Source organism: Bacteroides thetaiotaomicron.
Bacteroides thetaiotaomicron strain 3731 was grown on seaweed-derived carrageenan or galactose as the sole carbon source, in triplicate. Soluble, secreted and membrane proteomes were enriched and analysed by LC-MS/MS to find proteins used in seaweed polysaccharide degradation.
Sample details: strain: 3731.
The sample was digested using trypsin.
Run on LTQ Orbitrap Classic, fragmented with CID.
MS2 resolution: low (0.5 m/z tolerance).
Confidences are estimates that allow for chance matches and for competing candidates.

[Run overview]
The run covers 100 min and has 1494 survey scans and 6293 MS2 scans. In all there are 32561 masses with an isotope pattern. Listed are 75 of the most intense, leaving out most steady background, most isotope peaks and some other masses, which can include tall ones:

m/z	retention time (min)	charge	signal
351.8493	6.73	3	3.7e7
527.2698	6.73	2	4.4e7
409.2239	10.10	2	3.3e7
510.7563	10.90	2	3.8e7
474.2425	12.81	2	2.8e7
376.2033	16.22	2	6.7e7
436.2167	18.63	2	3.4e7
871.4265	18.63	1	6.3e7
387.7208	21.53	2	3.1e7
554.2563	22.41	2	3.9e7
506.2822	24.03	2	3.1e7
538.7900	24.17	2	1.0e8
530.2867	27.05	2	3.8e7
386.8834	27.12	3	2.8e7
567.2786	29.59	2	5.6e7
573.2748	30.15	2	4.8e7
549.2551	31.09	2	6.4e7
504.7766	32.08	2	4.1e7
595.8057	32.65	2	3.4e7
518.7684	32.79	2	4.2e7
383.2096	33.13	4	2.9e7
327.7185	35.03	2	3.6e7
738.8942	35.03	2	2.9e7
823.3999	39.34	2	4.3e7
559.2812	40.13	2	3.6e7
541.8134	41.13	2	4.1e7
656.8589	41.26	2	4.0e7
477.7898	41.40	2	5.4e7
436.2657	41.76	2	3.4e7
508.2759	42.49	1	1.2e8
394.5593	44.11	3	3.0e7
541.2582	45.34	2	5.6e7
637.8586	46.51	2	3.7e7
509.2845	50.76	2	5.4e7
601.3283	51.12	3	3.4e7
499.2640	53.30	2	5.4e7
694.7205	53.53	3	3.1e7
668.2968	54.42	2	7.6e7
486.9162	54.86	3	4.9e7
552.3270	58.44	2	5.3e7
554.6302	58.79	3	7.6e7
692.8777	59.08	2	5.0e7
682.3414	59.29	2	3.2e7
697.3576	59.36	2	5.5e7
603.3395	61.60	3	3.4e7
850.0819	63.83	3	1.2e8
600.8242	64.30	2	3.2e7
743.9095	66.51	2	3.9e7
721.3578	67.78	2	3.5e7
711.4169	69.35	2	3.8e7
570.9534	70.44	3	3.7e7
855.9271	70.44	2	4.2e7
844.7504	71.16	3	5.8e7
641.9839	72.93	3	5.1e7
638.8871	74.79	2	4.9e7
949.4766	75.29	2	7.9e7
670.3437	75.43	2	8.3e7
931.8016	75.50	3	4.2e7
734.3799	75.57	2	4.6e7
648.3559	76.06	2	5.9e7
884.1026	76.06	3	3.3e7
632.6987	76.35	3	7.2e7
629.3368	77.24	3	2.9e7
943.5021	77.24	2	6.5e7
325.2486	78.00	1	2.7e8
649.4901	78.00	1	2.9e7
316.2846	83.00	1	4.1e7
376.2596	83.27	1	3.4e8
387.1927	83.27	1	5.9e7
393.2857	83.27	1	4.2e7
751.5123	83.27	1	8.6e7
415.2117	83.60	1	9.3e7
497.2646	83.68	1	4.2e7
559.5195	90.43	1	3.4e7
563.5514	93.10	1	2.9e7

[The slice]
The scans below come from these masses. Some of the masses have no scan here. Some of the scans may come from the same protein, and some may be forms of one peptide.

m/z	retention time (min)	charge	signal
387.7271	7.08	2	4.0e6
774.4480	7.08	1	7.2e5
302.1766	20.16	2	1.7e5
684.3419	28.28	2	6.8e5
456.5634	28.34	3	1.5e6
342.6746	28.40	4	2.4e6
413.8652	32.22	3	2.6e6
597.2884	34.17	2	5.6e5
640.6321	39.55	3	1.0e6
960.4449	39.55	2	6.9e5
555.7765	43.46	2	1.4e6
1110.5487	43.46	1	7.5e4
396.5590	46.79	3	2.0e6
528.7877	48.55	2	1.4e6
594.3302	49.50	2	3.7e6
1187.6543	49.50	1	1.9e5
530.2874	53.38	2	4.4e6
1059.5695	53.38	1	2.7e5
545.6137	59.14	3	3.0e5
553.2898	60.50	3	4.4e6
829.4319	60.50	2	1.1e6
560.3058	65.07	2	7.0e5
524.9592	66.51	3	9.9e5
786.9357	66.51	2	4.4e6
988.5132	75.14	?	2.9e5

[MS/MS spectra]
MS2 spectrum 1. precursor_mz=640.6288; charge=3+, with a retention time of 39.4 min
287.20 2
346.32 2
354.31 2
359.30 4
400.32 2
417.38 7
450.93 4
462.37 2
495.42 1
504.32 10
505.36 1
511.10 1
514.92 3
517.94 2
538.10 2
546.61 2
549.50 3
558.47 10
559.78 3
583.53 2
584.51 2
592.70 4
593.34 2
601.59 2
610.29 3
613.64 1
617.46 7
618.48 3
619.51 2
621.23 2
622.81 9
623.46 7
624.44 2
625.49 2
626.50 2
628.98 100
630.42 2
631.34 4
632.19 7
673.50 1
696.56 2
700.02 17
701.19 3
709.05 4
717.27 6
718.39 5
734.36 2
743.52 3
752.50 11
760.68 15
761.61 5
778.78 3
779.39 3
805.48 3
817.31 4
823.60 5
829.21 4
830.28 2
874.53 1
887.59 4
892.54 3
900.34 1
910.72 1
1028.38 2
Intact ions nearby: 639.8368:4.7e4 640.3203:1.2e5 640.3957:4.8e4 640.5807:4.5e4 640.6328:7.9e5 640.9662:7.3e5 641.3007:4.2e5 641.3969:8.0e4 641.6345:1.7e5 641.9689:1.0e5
Candidates, best first:
* M(+15.99)FQDYQAQSSTLSAAQK (secure, 99%)
Source protein: OmpH family outer membrane protein (KQP68_04960, A0ABD7U8Y4)
Fragment ions:
287.20 2 unknown
346.32 2 unknown
354.31 2 unknown
359.30 4 unknown
400.32 2 unknown
417.38 7 y4
450.93 4 unknown
462.37 2 unknown
495.42 1 unknown
504.32 10 y5
505.36 1 y5 M+1
511.10 1 unknown
514.92 3 b8(2+)
517.94 2 unknown
538.10 2 unknown
546.61 2 y11(2+)
549.50 3 unknown
558.47 10 b9(2+)
559.78 3 unknown
583.53 2 unknown
584.51 2 unknown
592.70 4 unknown
593.34 2 unknown
601.59 2 unknown
610.29 3 y12(2+)
613.64 1 unknown
617.46 7 y6
618.48 3 y6 M+1
619.51 2 unknown
621.23 2 unknown
622.81 9 unknown
623.46 7 unknown
624.44 2 unknown
625.49 2 unknown
626.50 2 unknown
628.98 100 unknown
630.42 2 unknown
631.34 4 unknown
632.19 7 unknown
673.50 1 unknown
696.56 2 unknown
700.02 17 b12-H2O(2+)
701.19 3 unknown
709.05 4 b12(2+)
717.27 6 unknown
718.39 5 unknown
734.36 2 unknown
743.52 3 unknown
752.50 11 b13(2+)
760.68 15 unknown
761.61 5 unknown
778.78 3 unknown
779.39 3 unknown
805.48 3 y8
817.31 4 unknown
823.60 5 b15(2+)
829.21 4 unknown
830.28 2 unknown
874.53 1 unknown
887.59 4 unknown
892.54 3 y9
900.34 1 unknown
910.72 1 unknown
1028.38 2 b8

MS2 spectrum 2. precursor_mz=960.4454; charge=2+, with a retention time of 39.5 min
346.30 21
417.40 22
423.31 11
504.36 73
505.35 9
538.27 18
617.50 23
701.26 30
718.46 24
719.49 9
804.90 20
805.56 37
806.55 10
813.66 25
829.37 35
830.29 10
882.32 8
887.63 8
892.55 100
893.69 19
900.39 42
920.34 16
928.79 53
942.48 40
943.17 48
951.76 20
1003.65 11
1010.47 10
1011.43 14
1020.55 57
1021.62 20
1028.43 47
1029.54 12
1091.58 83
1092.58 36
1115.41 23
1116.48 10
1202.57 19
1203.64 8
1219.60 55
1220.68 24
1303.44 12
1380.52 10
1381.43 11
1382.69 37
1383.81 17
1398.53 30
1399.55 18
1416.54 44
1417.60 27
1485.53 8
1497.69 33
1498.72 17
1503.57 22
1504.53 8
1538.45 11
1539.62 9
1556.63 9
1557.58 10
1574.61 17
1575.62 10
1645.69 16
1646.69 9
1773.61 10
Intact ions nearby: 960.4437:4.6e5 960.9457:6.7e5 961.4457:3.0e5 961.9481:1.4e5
Same neutral mass as scan 1, in a different charge state and at about the same time. Shared peaks include scan 1's b8, y4, y5, y6, y8 and y9.
Candidates, best first:
* M(+15.99)FQDYQAQSSTLSAAQK (secure, 99%)
Source protein: OmpH family outer membrane protein (KQP68_04960, A0ABD7U8Y4)
Fragment ions:
346.30 21 y3
417.40 22 y4
423.31 11 b3
504.36 73 y5
505.35 9 y5 M+1
538.27 18 b4
617.50 23 y6
701.26 30 b5
718.46 24 y7
719.49 9 y7 M+1
804.90 20 unknown
805.56 37 y8
806.55 10 y8 M+1
813.66 25 y15(2+)
829.37 35 b6
830.29 10 b6 M+1
882.32 8 b7-H2O
887.63 8 unknown
892.55 100 y9
893.69 19 y9 M+1
900.39 42 b7
920.34 16 unknown
928.79 53 unknown
942.48 40 unknown
943.17 48 unknown
951.76 20 p-H2O(2+)
1003.65 11 unknown
1010.47 10 b8-H2O
1011.43 14 b8-NH3
1020.55 57 y10
1021.62 20 y10 M+1
1028.43 47 b8
1029.54 12 b8 M+1
1091.58 83 y11
1092.58 36 y11 M+1
1115.41 23 b9
1116.48 10 b9 M+1
1202.57 19 b10 or y12-NH3
1203.64 8 unknown
1219.60 55 y12
1220.68 24 y12 M+1
1303.44 12 b11
1380.52 10 unknown
1381.43 11 unknown
1382.69 37 y13
1383.81 17 y13 M+1
1398.53 30 b12-H2O
1399.55 18 b12-H2O M+1
1416.54 44 b12
1417.60 27 b12 M+1
1485.53 8 unknown
1497.69 33 y14
1498.72 17 y14 M+1
1503.57 22 b13
1504.53 8 b13 M+1
1538.45 11 unknown
1539.62 9 unknown
1556.63 9 b14-H2O
1557.58 10 b14-NH3
1574.61 17 b14
1575.62 10 b14 M+1
1645.69 16 b15
1646.69 9 b15 M+1
1773.61 10 unknown

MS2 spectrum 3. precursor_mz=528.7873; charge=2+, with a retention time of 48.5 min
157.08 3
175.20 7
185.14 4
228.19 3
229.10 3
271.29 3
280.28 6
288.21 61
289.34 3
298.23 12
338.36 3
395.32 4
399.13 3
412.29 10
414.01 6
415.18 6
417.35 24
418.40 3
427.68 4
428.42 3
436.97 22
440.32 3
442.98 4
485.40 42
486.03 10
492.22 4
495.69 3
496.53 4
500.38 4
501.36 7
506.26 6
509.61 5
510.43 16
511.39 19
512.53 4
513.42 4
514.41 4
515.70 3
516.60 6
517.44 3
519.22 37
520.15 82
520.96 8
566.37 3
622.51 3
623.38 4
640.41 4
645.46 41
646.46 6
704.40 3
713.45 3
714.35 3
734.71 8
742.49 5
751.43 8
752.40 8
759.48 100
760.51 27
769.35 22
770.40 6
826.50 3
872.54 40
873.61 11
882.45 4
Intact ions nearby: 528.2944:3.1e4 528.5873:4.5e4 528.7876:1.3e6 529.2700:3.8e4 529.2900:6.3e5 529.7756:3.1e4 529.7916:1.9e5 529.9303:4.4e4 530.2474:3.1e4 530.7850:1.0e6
Candidates, best first:
* SPINDLELR (secure, 99%)
Source protein: protein adenylyltransferase (KHY35_08230, A0A943DU69)
Fragment ions:
157.08 3 unknown
175.20 7 y1
185.14 4 b2
228.19 3 unknown
229.10 3 unknown
271.29 3 y2-NH3
280.28 6 b3-H2O
288.21 61 y2
289.34 3 unknown
298.23 12 b3
338.36 3 unknown
395.32 4 b4-NH3
399.13 3 unknown
412.29 10 b4
414.01 6 unknown
415.18 6 unknown
417.35 24 y3
418.40 3 y3 M+1
427.68 4 unknown
428.42 3 unknown
436.97 22 y7(2+)
440.32 3 unknown
442.98 4 unknown
485.40 42 y8(2+)
486.03 10 unknown
492.22 4 unknown
495.69 3 unknown
496.53 4 unknown
500.38 4 unknown
501.36 7 unknown
506.26 6 unknown
509.61 5 unknown
510.43 16 unknown
511.39 19 unknown
512.53 4 unknown
513.42 4 y4-NH3
514.41 4 unknown
515.70 3 unknown
516.60 6 unknown
517.44 3 unknown
519.22 37 unknown
520.15 82 p-H2O(2+)
520.96 8 unknown
566.37 3 unknown
622.51 3 unknown
623.38 4 b6-NH3
640.41 4 b6
645.46 41 y5
646.46 6 y5 M+1
704.40 3 unknown
713.45 3 unknown
714.35 3 unknown
734.71 8 unknown
742.49 5 y6-NH3
751.43 8 b7-H2O
752.40 8 b7-NH3
759.48 100 y6
760.51 27 y6 M+1
769.35 22 b7
770.40 6 b7 M+1
826.50 3 unknown
872.54 40 y7
873.61 11 y7 M+1
882.45 4 b8

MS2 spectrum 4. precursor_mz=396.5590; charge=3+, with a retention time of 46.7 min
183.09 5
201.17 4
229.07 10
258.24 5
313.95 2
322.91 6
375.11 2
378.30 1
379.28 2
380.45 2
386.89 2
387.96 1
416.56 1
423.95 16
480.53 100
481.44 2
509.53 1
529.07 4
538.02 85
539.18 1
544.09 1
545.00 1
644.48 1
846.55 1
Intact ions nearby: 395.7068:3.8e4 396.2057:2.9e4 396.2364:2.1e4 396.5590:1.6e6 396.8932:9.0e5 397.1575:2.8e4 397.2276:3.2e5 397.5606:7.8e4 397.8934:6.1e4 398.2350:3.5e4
Candidates, best first:
* IDISDEVLRK (secure, 99%)
Source protein: OmpH family outer membrane protein (KQP68_04960, A0ABD7U8Y4)
Fragment ions:
183.09 5 unknown
201.17 4 a2
229.07 10 b2
258.24 5 y4(2+)
313.95 2 y5-H2O(2+)
322.91 6 y5(2+)
375.11 2 unknown
378.30 1 unknown
379.28 2 unknown
380.45 2 y6(2+)
386.89 2 unknown
387.96 1 unknown
416.56 1 unknown
423.95 16 y7(2+)
480.53 100 y8(2+)
481.44 2 unknown
509.53 1 unknown
529.07 4 y9-H2O(2+)
538.02 85 y9(2+)
539.18 1 unknown
544.09 1 unknown
545.00 1 unknown
644.48 1 y5
846.55 1 y7

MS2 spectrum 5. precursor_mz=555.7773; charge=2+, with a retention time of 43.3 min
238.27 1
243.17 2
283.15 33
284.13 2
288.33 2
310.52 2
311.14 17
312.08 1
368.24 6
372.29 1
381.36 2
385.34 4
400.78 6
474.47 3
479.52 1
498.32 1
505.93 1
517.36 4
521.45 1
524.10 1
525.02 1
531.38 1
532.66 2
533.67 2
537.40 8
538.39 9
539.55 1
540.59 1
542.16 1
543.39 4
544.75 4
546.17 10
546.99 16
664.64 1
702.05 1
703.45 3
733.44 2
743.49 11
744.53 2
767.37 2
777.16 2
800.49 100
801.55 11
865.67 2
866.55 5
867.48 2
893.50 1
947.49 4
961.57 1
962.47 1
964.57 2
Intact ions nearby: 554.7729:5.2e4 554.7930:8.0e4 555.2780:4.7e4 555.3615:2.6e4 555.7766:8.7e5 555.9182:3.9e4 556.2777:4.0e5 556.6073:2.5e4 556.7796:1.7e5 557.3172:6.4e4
Candidates, best first:
* YFGPEGELAK (secure, 99%)
Source protein: OmpH family outer membrane protein (KQP68_04960, A0ABD7U8Y4)
Fragment ions:
238.27 1 unknown
243.17 2 unknown
283.15 33 a2
284.13 2 unknown
288.33 2 unknown
310.52 2 unknown
311.14 17 b2
312.08 1 unknown
368.24 6 b3
372.29 1 unknown
381.36 2 unknown
385.34 4 unknown
400.78 6 y8(2+)
474.47 3 y9(2+)
479.52 1 unknown
498.32 1 unknown
505.93 1 unknown
517.36 4 y5
521.45 1 unknown
524.10 1 unknown
525.02 1 unknown
531.38 1 unknown
532.66 2 unknown
533.67 2 unknown
537.40 8 unknown
538.39 9 unknown
539.55 1 unknown
540.59 1 unknown
542.16 1 unknown
543.39 4 unknown
544.75 4 unknown
546.17 10 unknown
546.99 16 p-H2O(2+)
664.64 1 unknown
702.05 1 unknown
703.45 3 unknown
733.44 2 unknown
743.49 11 y7
744.53 2 y7 M+1
767.37 2 unknown
777.16 2 unknown
800.49 100 y8
801.55 11 y8 M+1
865.67 2 unknown
866.55 5 unknown
867.48 2 unknown
893.50 1 unknown
947.49 4 unknown
961.57 1 unknown
962.47 1 unknown
964.57 2 b9

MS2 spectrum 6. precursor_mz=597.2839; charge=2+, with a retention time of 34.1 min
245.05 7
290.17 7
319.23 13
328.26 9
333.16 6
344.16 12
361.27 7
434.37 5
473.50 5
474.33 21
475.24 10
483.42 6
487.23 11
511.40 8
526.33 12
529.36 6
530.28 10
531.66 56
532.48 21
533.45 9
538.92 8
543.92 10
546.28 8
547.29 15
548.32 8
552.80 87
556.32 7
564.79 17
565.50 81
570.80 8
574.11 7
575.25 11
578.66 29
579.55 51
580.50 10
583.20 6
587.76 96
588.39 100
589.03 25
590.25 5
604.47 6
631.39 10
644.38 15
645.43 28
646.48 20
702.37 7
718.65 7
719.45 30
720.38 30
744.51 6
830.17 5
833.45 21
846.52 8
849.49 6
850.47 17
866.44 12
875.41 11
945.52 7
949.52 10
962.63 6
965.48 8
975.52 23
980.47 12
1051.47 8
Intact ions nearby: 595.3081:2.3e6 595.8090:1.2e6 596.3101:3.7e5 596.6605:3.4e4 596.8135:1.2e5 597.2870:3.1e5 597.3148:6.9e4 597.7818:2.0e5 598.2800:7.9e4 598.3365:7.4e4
Candidates, best first:
* MPVM(+15.99)N(+0.98)GLDATK (probable, 85%)
* M(+15.99)PVMN(+0.98)GLDATK (outside chance, 15%)
The fragments leave the site open.
Source protein: Response regulator (barA_2, A0A0N7I9N5)
Fragment ions for the first candidate:
245.05 7 unknown
290.17 7 unknown
319.23 13 y3
328.26 9 b3
333.16 6 unknown
344.16 12 unknown
361.27 7 unknown
434.37 5 y4
473.50 5 unknown
474.33 21 unknown
475.24 10 unknown
483.42 6 y9(2+)
487.23 11 unknown
511.40 8 unknown
526.33 12 unknown
529.36 6 y5-H2O
530.28 10 y5-NH3
531.66 56 y10(2+)
532.48 21 unknown
533.45 9 unknown
538.92 8 unknown
543.92 10 unknown
546.28 8 unknown
547.29 15 y5
548.32 8 unknown
552.80 87 unknown
556.32 7 unknown
564.79 17 unknown
565.50 81 unknown
570.80 8 unknown
574.11 7 unknown
575.25 11 unknown
578.66 29 unknown
579.55 51 unknown
580.50 10 unknown
583.20 6 unknown
587.76 96 unknown
588.39 100 p-H2O(2+)
589.03 25 unknown
590.25 5 unknown
604.47 6 y6
631.39 10 unknown
644.38 15 unknown
645.43 28 unknown
646.48 20 unknown
702.37 7 y7-NH3
718.65 7 unknown
719.45 30 y7
720.38 30 unknown
744.51 6 unknown
830.17 5 unknown
833.45 21 unknown
846.52 8 unknown
849.49 6 y8-NH3
850.47 17 unknown
866.44 12 y8
875.41 11 b8
945.52 7 unknown
949.52 10 unknown
962.63 6 unknown
965.48 8 y9
975.52 23 unknown
980.47 12 unknown
1051.47 8 unknown

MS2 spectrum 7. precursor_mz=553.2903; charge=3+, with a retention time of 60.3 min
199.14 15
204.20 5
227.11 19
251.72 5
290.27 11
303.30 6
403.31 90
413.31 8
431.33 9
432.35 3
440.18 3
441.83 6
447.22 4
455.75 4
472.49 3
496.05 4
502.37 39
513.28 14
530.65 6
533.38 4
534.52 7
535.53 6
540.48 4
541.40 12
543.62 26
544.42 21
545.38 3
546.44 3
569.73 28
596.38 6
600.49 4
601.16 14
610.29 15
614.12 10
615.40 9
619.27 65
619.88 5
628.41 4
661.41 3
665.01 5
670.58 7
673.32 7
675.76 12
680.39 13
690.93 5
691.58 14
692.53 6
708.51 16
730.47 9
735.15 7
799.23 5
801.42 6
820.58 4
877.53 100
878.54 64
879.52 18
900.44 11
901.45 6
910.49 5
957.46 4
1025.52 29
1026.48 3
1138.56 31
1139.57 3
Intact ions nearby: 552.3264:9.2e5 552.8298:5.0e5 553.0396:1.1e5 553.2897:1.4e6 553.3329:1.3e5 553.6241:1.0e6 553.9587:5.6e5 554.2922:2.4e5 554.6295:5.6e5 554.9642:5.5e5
Candidates, best first:
* ELSQLHGYDLVLDR (secure, 99%)
Source protein: OmpH family outer membrane protein (KQP68_04960, A0ABD7U8Y4)
Fragment ions:
199.14 15 unknown
204.20 5 unknown
227.11 19 unknown
251.72 5 y4(2+)
290.27 11 y2
303.30 6 unknown
403.31 90 y3
413.31 8 unknown
431.33 9 unknown
432.35 3 unknown
440.18 3 unknown
441.83 6 unknown
447.22 4 unknown
455.75 4 unknown
472.49 3 unknown
496.05 4 unknown
502.37 39 y4
513.28 14 b9-H2O(2+)
530.65 6 unknown
533.38 4 unknown
534.52 7 unknown
535.53 6 unknown
540.48 4 unknown
541.40 12 unknown
543.62 26 unknown
544.42 21 unknown
545.38 3 unknown
546.44 3 unknown
569.73 28 unknown
596.38 6 unknown
600.49 4 unknown
601.16 14 y10(2+)
610.29 15 unknown
614.12 10 unknown
615.40 9 y5
619.27 65 b11-H2O(2+)
619.88 5 unknown
628.41 4 b11(2+)
661.41 3 unknown
665.01 5 y11(2+)
670.58 7 unknown
673.32 7 unknown
675.76 12 unknown
680.39 13 a6
690.93 5 unknown
691.58 14 unknown
692.53 6 unknown
708.51 16 b6 or y12(2+)
730.47 9 y6
735.15 7 unknown
799.23 5 unknown
801.42 6 unknown
820.58 4 unknown
877.53 100 unknown
878.54 64 unknown
879.52 18 unknown
900.44 11 unknown
901.45 6 unknown
910.49 5 b8-H2O
957.46 4 unknown
1025.52 29 b9-H2O
1026.48 3 b9-H2O M+1
1138.56 31 b10-H2O
1139.57 3 b10-H2O M+1

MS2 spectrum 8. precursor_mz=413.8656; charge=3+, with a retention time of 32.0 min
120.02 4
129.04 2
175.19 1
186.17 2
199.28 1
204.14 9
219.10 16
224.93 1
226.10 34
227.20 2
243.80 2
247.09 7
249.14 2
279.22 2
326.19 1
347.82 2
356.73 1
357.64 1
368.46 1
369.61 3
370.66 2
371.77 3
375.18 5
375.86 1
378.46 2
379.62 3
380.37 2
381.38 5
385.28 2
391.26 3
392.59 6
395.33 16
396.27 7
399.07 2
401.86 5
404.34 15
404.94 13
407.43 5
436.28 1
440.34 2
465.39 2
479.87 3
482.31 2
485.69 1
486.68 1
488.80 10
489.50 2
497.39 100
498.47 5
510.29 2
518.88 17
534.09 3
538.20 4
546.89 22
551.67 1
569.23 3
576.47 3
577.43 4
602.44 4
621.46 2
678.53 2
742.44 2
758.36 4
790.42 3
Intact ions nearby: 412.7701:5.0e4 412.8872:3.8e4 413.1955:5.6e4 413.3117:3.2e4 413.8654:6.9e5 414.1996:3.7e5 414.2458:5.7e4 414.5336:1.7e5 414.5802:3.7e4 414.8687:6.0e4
Candidates, best first:
* FVNHLM(+15.99)YDGK (secure, 99%)
Source protein: Small ribosomal subunit protein uS7 (rpsG, Q8A473)
Fragment ions:
120.02 4 unknown
129.04 2 unknown
175.19 1 unknown
186.17 2 y2-H2O
199.28 1 unknown
204.14 9 y2
219.10 16 a2
224.93 1 unknown
226.10 34 unknown
227.20 2 unknown
243.80 2 unknown
247.09 7 b2
249.14 2 unknown
279.22 2 unknown
326.19 1 unknown
347.82 2 unknown
356.73 1 unknown
357.64 1 unknown
368.46 1 unknown
369.61 3 unknown
370.66 2 unknown
371.77 3 y6(2+)
375.18 5 unknown
375.86 1 unknown
378.46 2 unknown
379.62 3 unknown
380.37 2 unknown
381.38 5 unknown
385.28 2 unknown
391.26 3 unknown
392.59 6 unknown
395.33 16 unknown
396.27 7 unknown
399.07 2 unknown
401.86 5 unknown
404.34 15 unknown
404.94 13 unknown
407.43 5 unknown
436.28 1 unknown
440.34 2 unknown
465.39 2 unknown
479.87 3 unknown
482.31 2 y4
485.69 1 unknown
486.68 1 unknown
488.80 10 unknown
489.50 2 unknown
497.39 100 y8(2+)
498.47 5 unknown
510.29 2 unknown
518.88 17 b8(2+)
534.09 3 unknown
538.20 4 unknown
546.89 22 y9(2+)
551.67 1 unknown
569.23 3 unknown
576.47 3 unknown
577.43 4 unknown
602.44 4 unknown
621.46 2 unknown
678.53 2 unknown
742.44 2 unknown
758.36 4 b6
790.42 3 unknown

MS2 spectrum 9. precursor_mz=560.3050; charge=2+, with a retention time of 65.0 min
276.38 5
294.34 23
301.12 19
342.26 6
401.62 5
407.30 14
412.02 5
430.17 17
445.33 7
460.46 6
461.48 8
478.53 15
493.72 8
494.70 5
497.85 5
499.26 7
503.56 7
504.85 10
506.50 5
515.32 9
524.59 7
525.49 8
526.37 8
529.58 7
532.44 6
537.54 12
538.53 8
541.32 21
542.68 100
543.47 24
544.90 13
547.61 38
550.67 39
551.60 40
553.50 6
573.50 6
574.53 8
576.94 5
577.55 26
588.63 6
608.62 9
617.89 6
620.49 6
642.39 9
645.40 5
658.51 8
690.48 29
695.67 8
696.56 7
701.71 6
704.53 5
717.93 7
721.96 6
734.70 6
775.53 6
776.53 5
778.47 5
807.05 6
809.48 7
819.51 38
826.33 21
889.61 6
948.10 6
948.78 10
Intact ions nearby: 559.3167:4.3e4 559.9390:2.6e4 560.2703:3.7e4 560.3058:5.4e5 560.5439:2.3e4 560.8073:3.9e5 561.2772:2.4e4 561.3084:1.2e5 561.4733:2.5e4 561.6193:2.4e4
Candidates, best first:
* NGEEIVALFK (secure, 99%)
Source protein: Response regulator (barA_2, A0A0N7I9N5)
Fragment ions:
276.38 5 unknown
294.34 23 y2
301.12 19 b3
342.26 6 unknown
401.62 5 unknown
407.30 14 y3
412.02 5 unknown
430.17 17 b4
445.33 7 unknown
460.46 6 unknown
461.48 8 unknown
478.53 15 y4
493.72 8 unknown
494.70 5 unknown
497.85 5 unknown
499.26 7 unknown
503.56 7 unknown
504.85 10 unknown
506.50 5 unknown
515.32 9 a5
524.59 7 unknown
525.49 8 unknown
526.37 8 b5-NH3
529.58 7 unknown
532.44 6 unknown
537.54 12 unknown
538.53 8 unknown
541.32 21 unknown
542.68 100 unknown
543.47 24 unknown
544.90 13 unknown
547.61 38 unknown
550.67 39 unknown
551.60 40 p-H2O(2+)
553.50 6 unknown
573.50 6 unknown
574.53 8 unknown
576.94 5 unknown
577.55 26 y5
588.63 6 unknown
608.62 9 unknown
617.89 6 unknown
620.49 6 unknown
642.39 9 b6
645.40 5 unknown
658.51 8 unknown
690.48 29 y6
695.67 8 unknown
696.56 7 unknown
701.71 6 unknown
704.53 5 unknown
717.93 7 unknown
721.96 6 unknown
734.70 6 unknown
775.53 6 unknown
776.53 5 unknown
778.47 5 unknown
807.05 6 unknown
809.48 7 b8-NH3
819.51 38 y7
826.33 21 b8
889.61 6 unknown
948.10 6 unknown
948.78 10 y8

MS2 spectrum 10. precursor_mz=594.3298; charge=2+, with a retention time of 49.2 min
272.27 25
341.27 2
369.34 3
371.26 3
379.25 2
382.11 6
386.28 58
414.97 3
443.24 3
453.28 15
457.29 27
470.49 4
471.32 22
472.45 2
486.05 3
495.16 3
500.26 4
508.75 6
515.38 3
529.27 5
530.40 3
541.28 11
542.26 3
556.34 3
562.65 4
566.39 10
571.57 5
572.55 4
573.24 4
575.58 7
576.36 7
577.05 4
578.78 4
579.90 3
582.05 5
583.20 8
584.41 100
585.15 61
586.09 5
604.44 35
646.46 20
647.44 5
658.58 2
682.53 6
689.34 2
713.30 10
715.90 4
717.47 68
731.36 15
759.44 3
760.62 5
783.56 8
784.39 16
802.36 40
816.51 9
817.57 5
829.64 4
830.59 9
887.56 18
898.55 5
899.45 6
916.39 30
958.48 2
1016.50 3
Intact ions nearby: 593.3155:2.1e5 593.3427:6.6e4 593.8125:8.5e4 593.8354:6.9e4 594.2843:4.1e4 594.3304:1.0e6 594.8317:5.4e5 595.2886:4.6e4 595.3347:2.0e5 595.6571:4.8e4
Candidates, best first:
* ASAAGIIFANPR (secure, 99%)
Source protein: OmpH family outer membrane protein (KQP68_04960, A0ABD7U8Y4)
Fragment ions:
272.27 25 y2
341.27 2 unknown
369.34 3 y3-NH3
371.26 3 unknown
379.25 2 unknown
382.11 6 unknown
386.28 58 y3
414.97 3 unknown
443.24 3 unknown
453.28 15 b6-H2O
457.29 27 y4
470.49 4 unknown
471.32 22 b6
472.45 2 b6 M+1
486.05 3 unknown
495.16 3 unknown
500.26 4 unknown
508.75 6 unknown
515.38 3 y10(2+)
529.27 5 unknown
530.40 3 unknown
541.28 11 unknown
542.26 3 unknown
556.34 3 unknown
562.65 4 unknown
566.39 10 b7-H2O
571.57 5 unknown
572.55 4 unknown
573.24 4 unknown
575.58 7 unknown
576.36 7 unknown
577.05 4 unknown
578.78 4 unknown
579.90 3 unknown
582.05 5 unknown
583.20 8 unknown
584.41 100 b7
585.15 61 p-H2O(2+)
586.09 5 unknown
604.44 35 y5
646.46 20 unknown
647.44 5 unknown
658.58 2 unknown
682.53 6 unknown
689.34 2 unknown
713.30 10 unknown
715.90 4 unknown
717.47 68 y6
731.36 15 b8
759.44 3 unknown
760.62 5 unknown
783.56 8 unknown
784.39 16 unknown
802.36 40 b9
816.51 9 unknown
817.57 5 unknown
829.64 4 unknown
830.59 9 y7
887.56 18 y8
898.55 5 b10-H2O
899.45 6 b10-NH3
916.39 30 unknown
958.48 2 unknown
1016.50 3 unknown

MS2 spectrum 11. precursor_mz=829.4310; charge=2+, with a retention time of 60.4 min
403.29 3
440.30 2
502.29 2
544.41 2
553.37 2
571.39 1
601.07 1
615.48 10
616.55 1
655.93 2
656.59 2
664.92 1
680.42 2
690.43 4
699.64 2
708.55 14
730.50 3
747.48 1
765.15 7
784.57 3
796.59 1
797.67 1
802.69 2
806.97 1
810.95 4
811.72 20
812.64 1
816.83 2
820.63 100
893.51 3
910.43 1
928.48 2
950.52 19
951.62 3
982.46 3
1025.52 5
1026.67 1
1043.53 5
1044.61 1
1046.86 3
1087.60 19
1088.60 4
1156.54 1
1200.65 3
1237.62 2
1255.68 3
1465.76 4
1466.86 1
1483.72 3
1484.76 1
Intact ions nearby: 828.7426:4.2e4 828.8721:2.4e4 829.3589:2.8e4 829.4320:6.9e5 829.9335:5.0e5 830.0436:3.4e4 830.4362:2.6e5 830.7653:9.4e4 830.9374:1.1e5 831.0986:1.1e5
Same neutral mass as scan 7, in a different charge state and at about the same time. Recurring here: scan 7's y3, y4, y5 and y6.
Candidates, best first:
* ELSQLHGYDLVLDR (secure, 99%)
Source protein: OmpH family outer membrane protein (KQP68_04960, A0ABD7U8Y4)
Fragment ions:
403.29 3 y3
440.30 2 b4-H2O
502.29 2 y4
544.41 2 y9(2+)
553.37 2 b5-H2O
571.39 1 b5
601.07 1 unknown
615.48 10 y5
616.55 1 y5 M+1
655.93 2 unknown
656.59 2 unknown
664.92 1 unknown
680.42 2 unknown
690.43 4 b6-H2O
699.64 2 unknown
708.55 14 b6 or y12(2+)
730.50 3 y6
747.48 1 unknown
765.15 7 y13(2+)
784.57 3 unknown
796.59 1 unknown
797.67 1 unknown
802.69 2 unknown
806.97 1 unknown
810.95 4 unknown
811.72 20 unknown
812.64 1 unknown
816.83 2 unknown
820.63 100 p-H2O(2+)
893.51 3 y7
910.43 1 unknown
928.48 2 b8
950.52 19 y8
951.62 3 y8 M+1
982.46 3 unknown
1025.52 5 b9-H2O
1026.67 1 b9-H2O M+1
1043.53 5 b9
1044.61 1 b9 M+1
1046.86 3 unknown
1087.60 19 y9
1088.60 4 y9 M+1
1156.54 1 unknown
1200.65 3 y10
1237.62 2 unknown
1255.68 3 b11
1465.76 4 b13-H2O
1466.86 1 b13-H2O M+1
1483.72 3 b13
1484.76 1 b13 M+1

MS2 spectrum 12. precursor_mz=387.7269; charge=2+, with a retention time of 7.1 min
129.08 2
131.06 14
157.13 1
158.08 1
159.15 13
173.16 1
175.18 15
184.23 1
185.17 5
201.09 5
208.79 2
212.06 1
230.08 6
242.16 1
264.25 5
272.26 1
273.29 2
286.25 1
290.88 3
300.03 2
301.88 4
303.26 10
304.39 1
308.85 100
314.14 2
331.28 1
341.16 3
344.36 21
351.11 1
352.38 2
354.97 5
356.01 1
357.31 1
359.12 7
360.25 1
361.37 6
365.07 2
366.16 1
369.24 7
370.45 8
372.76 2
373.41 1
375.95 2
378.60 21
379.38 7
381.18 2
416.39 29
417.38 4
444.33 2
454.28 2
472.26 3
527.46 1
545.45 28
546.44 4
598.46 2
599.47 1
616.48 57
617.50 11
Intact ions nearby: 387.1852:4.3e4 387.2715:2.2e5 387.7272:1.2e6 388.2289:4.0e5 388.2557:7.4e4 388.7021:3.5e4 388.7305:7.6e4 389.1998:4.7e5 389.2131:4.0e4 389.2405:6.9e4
Candidates, best first:
* SAAELKR (secure, 99%)
Source protein: OmpH family outer membrane protein (KQP68_04960, A0ABD7U8Y4)
Fragment ions:
129.08 2 unknown
131.06 14 a2
157.13 1 unknown
158.08 1 unknown
159.15 13 b2
173.16 1 unknown
175.18 15 y1
184.23 1 unknown
185.17 5 unknown
201.09 5 unknown
208.79 2 unknown
212.06 1 unknown
230.08 6 b3
242.16 1 unknown
264.25 5 unknown
272.26 1 unknown
273.29 2 unknown
286.25 1 unknown
290.88 3 unknown
300.03 2 unknown
301.88 4 unknown
303.26 10 y2
304.39 1 unknown
308.85 100 y5(2+)
314.14 2 unknown
331.28 1 unknown
341.16 3 b4-H2O
344.36 21 y6(2+)
351.11 1 unknown
352.38 2 unknown
354.97 5 unknown
356.01 1 unknown
357.31 1 unknown
359.12 7 b4
360.25 1 b4 M+1
361.37 6 unknown
365.07 2 unknown
366.16 1 unknown
369.24 7 unknown
370.45 8 unknown
372.76 2 unknown
373.41 1 unknown
375.95 2 unknown
378.60 21 p-H2O(2+)
379.38 7 unknown
381.18 2 unknown
416.39 29 y3
417.38 4 y3 M+1
444.33 2 unknown
454.28 2 b5-H2O
472.26 3 b5
527.46 1 unknown
545.45 28 y4
546.44 4 y4 M+1
598.46 2 y5-H2O
599.47 1 unknown
616.48 57 y5
617.50 11 y5 M+1

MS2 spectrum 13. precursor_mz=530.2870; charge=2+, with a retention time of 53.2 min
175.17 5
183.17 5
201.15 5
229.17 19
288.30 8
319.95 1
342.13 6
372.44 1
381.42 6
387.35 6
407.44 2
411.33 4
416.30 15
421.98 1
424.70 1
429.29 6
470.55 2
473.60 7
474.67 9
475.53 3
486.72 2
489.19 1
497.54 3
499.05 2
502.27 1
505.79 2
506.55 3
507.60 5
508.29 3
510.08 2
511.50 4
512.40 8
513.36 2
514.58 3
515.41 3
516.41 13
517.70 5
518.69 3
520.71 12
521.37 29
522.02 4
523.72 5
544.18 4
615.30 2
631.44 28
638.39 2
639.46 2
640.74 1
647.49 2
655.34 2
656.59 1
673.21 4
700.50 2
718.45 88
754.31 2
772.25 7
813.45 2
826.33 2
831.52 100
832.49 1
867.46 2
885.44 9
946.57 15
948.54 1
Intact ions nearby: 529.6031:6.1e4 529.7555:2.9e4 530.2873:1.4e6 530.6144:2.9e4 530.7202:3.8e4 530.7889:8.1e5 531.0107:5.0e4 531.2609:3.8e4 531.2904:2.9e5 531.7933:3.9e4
Compared with scan 4, this peptide measures about 128.10 Da lighter. The peaks in common include that scan's b2. Shifted by that mass, divided by the ion's charge: scan 4's y5 to 516.41 (y4 here), y7 to 718.45 (y6 here), y8(2+) to 416.30 (y7(2+) here).
Candidates, best first:
* IDISDEVLR (secure, 99%)
Source protein: OmpH family outer membrane protein (KQP68_04960, A0ABD7U8Y4)
Fragment ions:
175.17 5 y1
183.17 5 unknown
201.15 5 a2
229.17 19 b2
288.30 8 y2
319.95 1 unknown
342.13 6 b3
372.44 1 unknown
381.42 6 unknown
387.35 6 y3
407.44 2 unknown
411.33 4 b4-H2O
416.30 15 y7(2+)
421.98 1 unknown
424.70 1 unknown
429.29 6 b4
470.55 2 unknown
473.60 7 unknown
474.67 9 unknown
475.53 3 unknown
486.72 2 unknown
489.19 1 unknown
497.54 3 unknown
499.05 2 unknown
502.27 1 unknown
505.79 2 unknown
506.55 3 unknown
507.60 5 unknown
508.29 3 unknown
510.08 2 unknown
511.50 4 unknown
512.40 8 unknown
513.36 2 unknown
514.58 3 unknown
515.41 3 unknown
516.41 13 y4
517.70 5 unknown
518.69 3 unknown
520.71 12 unknown
521.37 29 p-H2O(2+)
522.02 4 unknown
523.72 5 unknown
544.18 4 b5
615.30 2 unknown
631.44 28 y5
638.39 2 unknown
639.46 2 unknown
640.74 1 unknown
647.49 2 unknown
655.34 2 b6-H2O
656.59 1 unknown
673.21 4 b6
700.50 2 y6-H2O
718.45 88 y6
754.31 2 unknown
772.25 7 unknown
813.45 2 unknown
826.33 2 unknown
831.52 100 y7
832.49 1 y7 M+1
867.46 2 b8-H2O
885.44 9 b8
946.57 15 y8
948.54 1 unknown

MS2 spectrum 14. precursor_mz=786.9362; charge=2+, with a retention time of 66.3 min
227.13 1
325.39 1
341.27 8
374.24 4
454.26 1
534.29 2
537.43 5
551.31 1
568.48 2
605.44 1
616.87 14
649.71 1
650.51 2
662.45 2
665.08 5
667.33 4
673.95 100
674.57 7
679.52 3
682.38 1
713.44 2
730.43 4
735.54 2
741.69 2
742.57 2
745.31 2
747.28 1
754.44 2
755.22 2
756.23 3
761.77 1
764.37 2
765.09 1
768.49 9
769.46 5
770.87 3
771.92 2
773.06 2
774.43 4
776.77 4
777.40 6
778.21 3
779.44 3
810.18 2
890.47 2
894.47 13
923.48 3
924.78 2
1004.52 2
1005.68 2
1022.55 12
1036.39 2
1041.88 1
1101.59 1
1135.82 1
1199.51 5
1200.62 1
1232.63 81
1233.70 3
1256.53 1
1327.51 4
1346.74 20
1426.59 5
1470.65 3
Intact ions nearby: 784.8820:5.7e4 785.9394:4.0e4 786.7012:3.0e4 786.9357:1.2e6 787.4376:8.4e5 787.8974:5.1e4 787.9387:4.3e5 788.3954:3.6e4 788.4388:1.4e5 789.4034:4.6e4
Candidates, best first:
* LINPIQDEIYGAVK (secure, 99%)
Source protein: OmpH family outer membrane protein (KQP68_04960, A0ABD7U8Y4)
Fragment ions:
227.13 1 unknown
325.39 1 unknown
341.27 8 b3
374.24 4 y4
454.26 1 unknown
534.29 2 unknown
537.43 5 y5
551.31 1 unknown
568.48 2 unknown
605.44 1 unknown
616.87 14 y11(2+)
649.71 1 unknown
650.51 2 unknown
662.45 2 unknown
665.08 5 unknown
667.33 4 unknown
673.95 100 y12(2+)
674.57 7 unknown
679.52 3 b6
682.38 1 unknown
713.44 2 unknown
730.43 4 y13(2+)
735.54 2 unknown
741.69 2 unknown
742.57 2 unknown
745.31 2 unknown
747.28 1 unknown
754.44 2 unknown
755.22 2 unknown
756.23 3 unknown
761.77 1 unknown
764.37 2 unknown
765.09 1 unknown
768.49 9 unknown
769.46 5 unknown
770.87 3 unknown
771.92 2 unknown
773.06 2 unknown
774.43 4 unknown
776.77 4 unknown
777.40 6 b7-NH3
778.21 3 b7-NH3 M+1
779.44 3 unknown
810.18 2 unknown
890.47 2 unknown
894.47 13 y8
923.48 3 b8
924.78 2 unknown
1004.52 2 unknown
1005.68 2 unknown
1022.55 12 y9
1036.39 2 unknown
1041.88 1 unknown
1101.59 1 unknown
1135.82 1 unknown
1199.51 5 b10
1200.62 1 b10 M+1
1232.63 81 y11
1233.70 3 y11 M+1
1256.53 1 unknown
1327.51 4 unknown
1346.74 20 y12
1426.59 5 unknown
1470.65 3 unknown

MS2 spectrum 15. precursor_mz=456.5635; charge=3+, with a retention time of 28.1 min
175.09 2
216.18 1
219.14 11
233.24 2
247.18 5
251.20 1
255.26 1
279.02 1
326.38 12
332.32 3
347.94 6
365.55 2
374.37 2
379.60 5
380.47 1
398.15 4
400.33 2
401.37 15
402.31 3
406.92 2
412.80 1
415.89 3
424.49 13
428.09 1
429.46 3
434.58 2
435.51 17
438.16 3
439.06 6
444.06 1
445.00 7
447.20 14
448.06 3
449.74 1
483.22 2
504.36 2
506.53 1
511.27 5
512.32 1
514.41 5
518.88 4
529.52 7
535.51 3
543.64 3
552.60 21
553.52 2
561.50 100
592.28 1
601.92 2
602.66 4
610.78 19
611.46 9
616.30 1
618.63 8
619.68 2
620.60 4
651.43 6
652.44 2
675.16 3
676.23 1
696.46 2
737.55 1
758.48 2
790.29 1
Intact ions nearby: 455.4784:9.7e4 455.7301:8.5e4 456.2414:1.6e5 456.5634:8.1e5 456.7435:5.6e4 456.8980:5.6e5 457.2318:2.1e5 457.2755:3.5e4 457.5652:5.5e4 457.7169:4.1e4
Compared with scan 8, this peptide measures about 128.09 Da heavier. Recurring here: that scan's b2, b6 and b8(2+). Shifted by that mass, divided by the ion's charge: that scan's y2 to 332.32 (y3 here), y6(2+) to 435.51 (y7(2+) here), y8(2+) to 561.50 (y9(2+) here), y9(2+) to 610.78 (y10(2+) here).
Candidates, best first:
* FVNHLM(+15.99)YDGKK (probable, 95%)
Source protein: Small ribosomal subunit protein uS7 (rpsG, Q8A473)
Fragment ions:
175.09 2 unknown
216.18 1 unknown
219.14 11 a2
233.24 2 unknown
247.18 5 b2
251.20 1 unknown
255.26 1 unknown
279.02 1 unknown
326.38 12 unknown
332.32 3 y3
347.94 6 unknown
365.55 2 unknown
374.37 2 unknown
379.60 5 unknown
380.47 1 unknown
398.15 4 unknown
400.33 2 unknown
401.37 15 unknown
402.31 3 unknown
406.92 2 unknown
412.80 1 unknown
415.89 3 unknown
424.49 13 unknown
428.09 1 unknown
429.46 3 unknown
434.58 2 unknown
435.51 17 y7(2+)
438.16 3 unknown
439.06 6 unknown
444.06 1 unknown
445.00 7 unknown
447.20 14 y4
448.06 3 y4 M+1
449.74 1 unknown
483.22 2 unknown
504.36 2 unknown
506.53 1 unknown
511.27 5 unknown
512.32 1 unknown
514.41 5 unknown
518.88 4 b8(2+)
529.52 7 unknown
535.51 3 unknown
543.64 3 unknown
552.60 21 y9-H2O(2+)
553.52 2 unknown
561.50 100 y9(2+)
592.28 1 unknown
601.92 2 unknown
602.66 4 unknown
610.78 19 y10(2+)
611.46 9 b5 or b10(2+)
616.30 1 unknown
618.63 8 unknown
619.68 2 unknown
620.60 4 unknown
651.43 6 unknown
652.44 2 unknown
675.16 3 unknown
676.23 1 unknown
696.46 2 unknown
737.55 1 unknown
758.48 2 b6
790.29 1 unknown

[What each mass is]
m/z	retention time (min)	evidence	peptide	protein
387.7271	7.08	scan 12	SAAELKR	OmpH family outer membrane protein (A0ABD7U8Y4)
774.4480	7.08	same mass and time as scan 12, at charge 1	SAAELKR	OmpH family outer membrane protein (A0ABD7U8Y4)
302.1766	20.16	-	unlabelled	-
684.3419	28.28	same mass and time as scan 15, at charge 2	FVNHLM(+15.99)YDGKK	rpsG
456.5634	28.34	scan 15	FVNHLM(+15.99)YDGKK	rpsG
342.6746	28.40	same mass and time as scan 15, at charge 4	FVNHLM(+15.99)YDGKK	rpsG
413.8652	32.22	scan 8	FVNHLM(+15.99)YDGK	rpsG
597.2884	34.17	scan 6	MPVM(+15.99)N(+0.98)GLDATK (site uncertain)	Response regulator (A0A0N7I9N5)
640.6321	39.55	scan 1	M(+15.99)FQDYQAQSSTLSAAQK	OmpH family outer membrane protein (A0ABD7U8Y4)
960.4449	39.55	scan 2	M(+15.99)FQDYQAQSSTLSAAQK	OmpH family outer membrane protein (A0ABD7U8Y4)
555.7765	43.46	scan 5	YFGPEGELAK	OmpH family outer membrane protein (A0ABD7U8Y4)
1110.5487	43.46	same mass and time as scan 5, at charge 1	YFGPEGELAK	OmpH family outer membrane protein (A0ABD7U8Y4)
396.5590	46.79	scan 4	IDISDEVLRK	OmpH family outer membrane protein (A0ABD7U8Y4)
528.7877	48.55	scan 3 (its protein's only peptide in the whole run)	SPINDLELR	protein adenylyltransferase (A0A943DU69) (rests on one peptide)
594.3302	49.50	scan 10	ASAAGIIFANPR	OmpH family outer membrane protein (A0ABD7U8Y4)
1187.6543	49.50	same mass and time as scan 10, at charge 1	ASAAGIIFANPR	OmpH family outer membrane protein (A0ABD7U8Y4)
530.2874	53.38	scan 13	IDISDEVLR	OmpH family outer membrane protein (A0ABD7U8Y4)
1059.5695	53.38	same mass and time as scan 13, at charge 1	IDISDEVLR	OmpH family outer membrane protein (A0ABD7U8Y4)
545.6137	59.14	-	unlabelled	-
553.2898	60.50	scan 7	ELSQLHGYDLVLDR	OmpH family outer membrane protein (A0ABD7U8Y4)
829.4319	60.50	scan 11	ELSQLHGYDLVLDR	OmpH family outer membrane protein (A0ABD7U8Y4)
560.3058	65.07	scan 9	NGEEIVALFK	Response regulator (A0A0N7I9N5)
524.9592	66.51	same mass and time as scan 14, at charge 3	LINPIQDEIYGAVK	OmpH family outer membrane protein (A0ABD7U8Y4)
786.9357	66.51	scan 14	LINPIQDEIYGAVK	OmpH family outer membrane protein (A0ABD7U8Y4)
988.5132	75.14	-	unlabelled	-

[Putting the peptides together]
- Scans 1, 2, 4, 5, 7, 10, 11, 12, 13 and 14: 8 peptides of OmpH family outer membrane protein (KQP68_04960, A0ABD7U8Y4). These scans cover residues 66-82, 95-101, 103-112 and 117-166 of its 171 residues.
- Scans 6 and 9: 2 peptides of Response regulator (barA_2, A0A0N7I9N5). These scans cover residues 41-50 and 65-75 of its 132 residues.
- Scans 8 and 15: 2 peptides of Small ribosomal subunit protein uS7 (rpsG, Q8A473). These scans cover residues 25-35 of its 158 residues.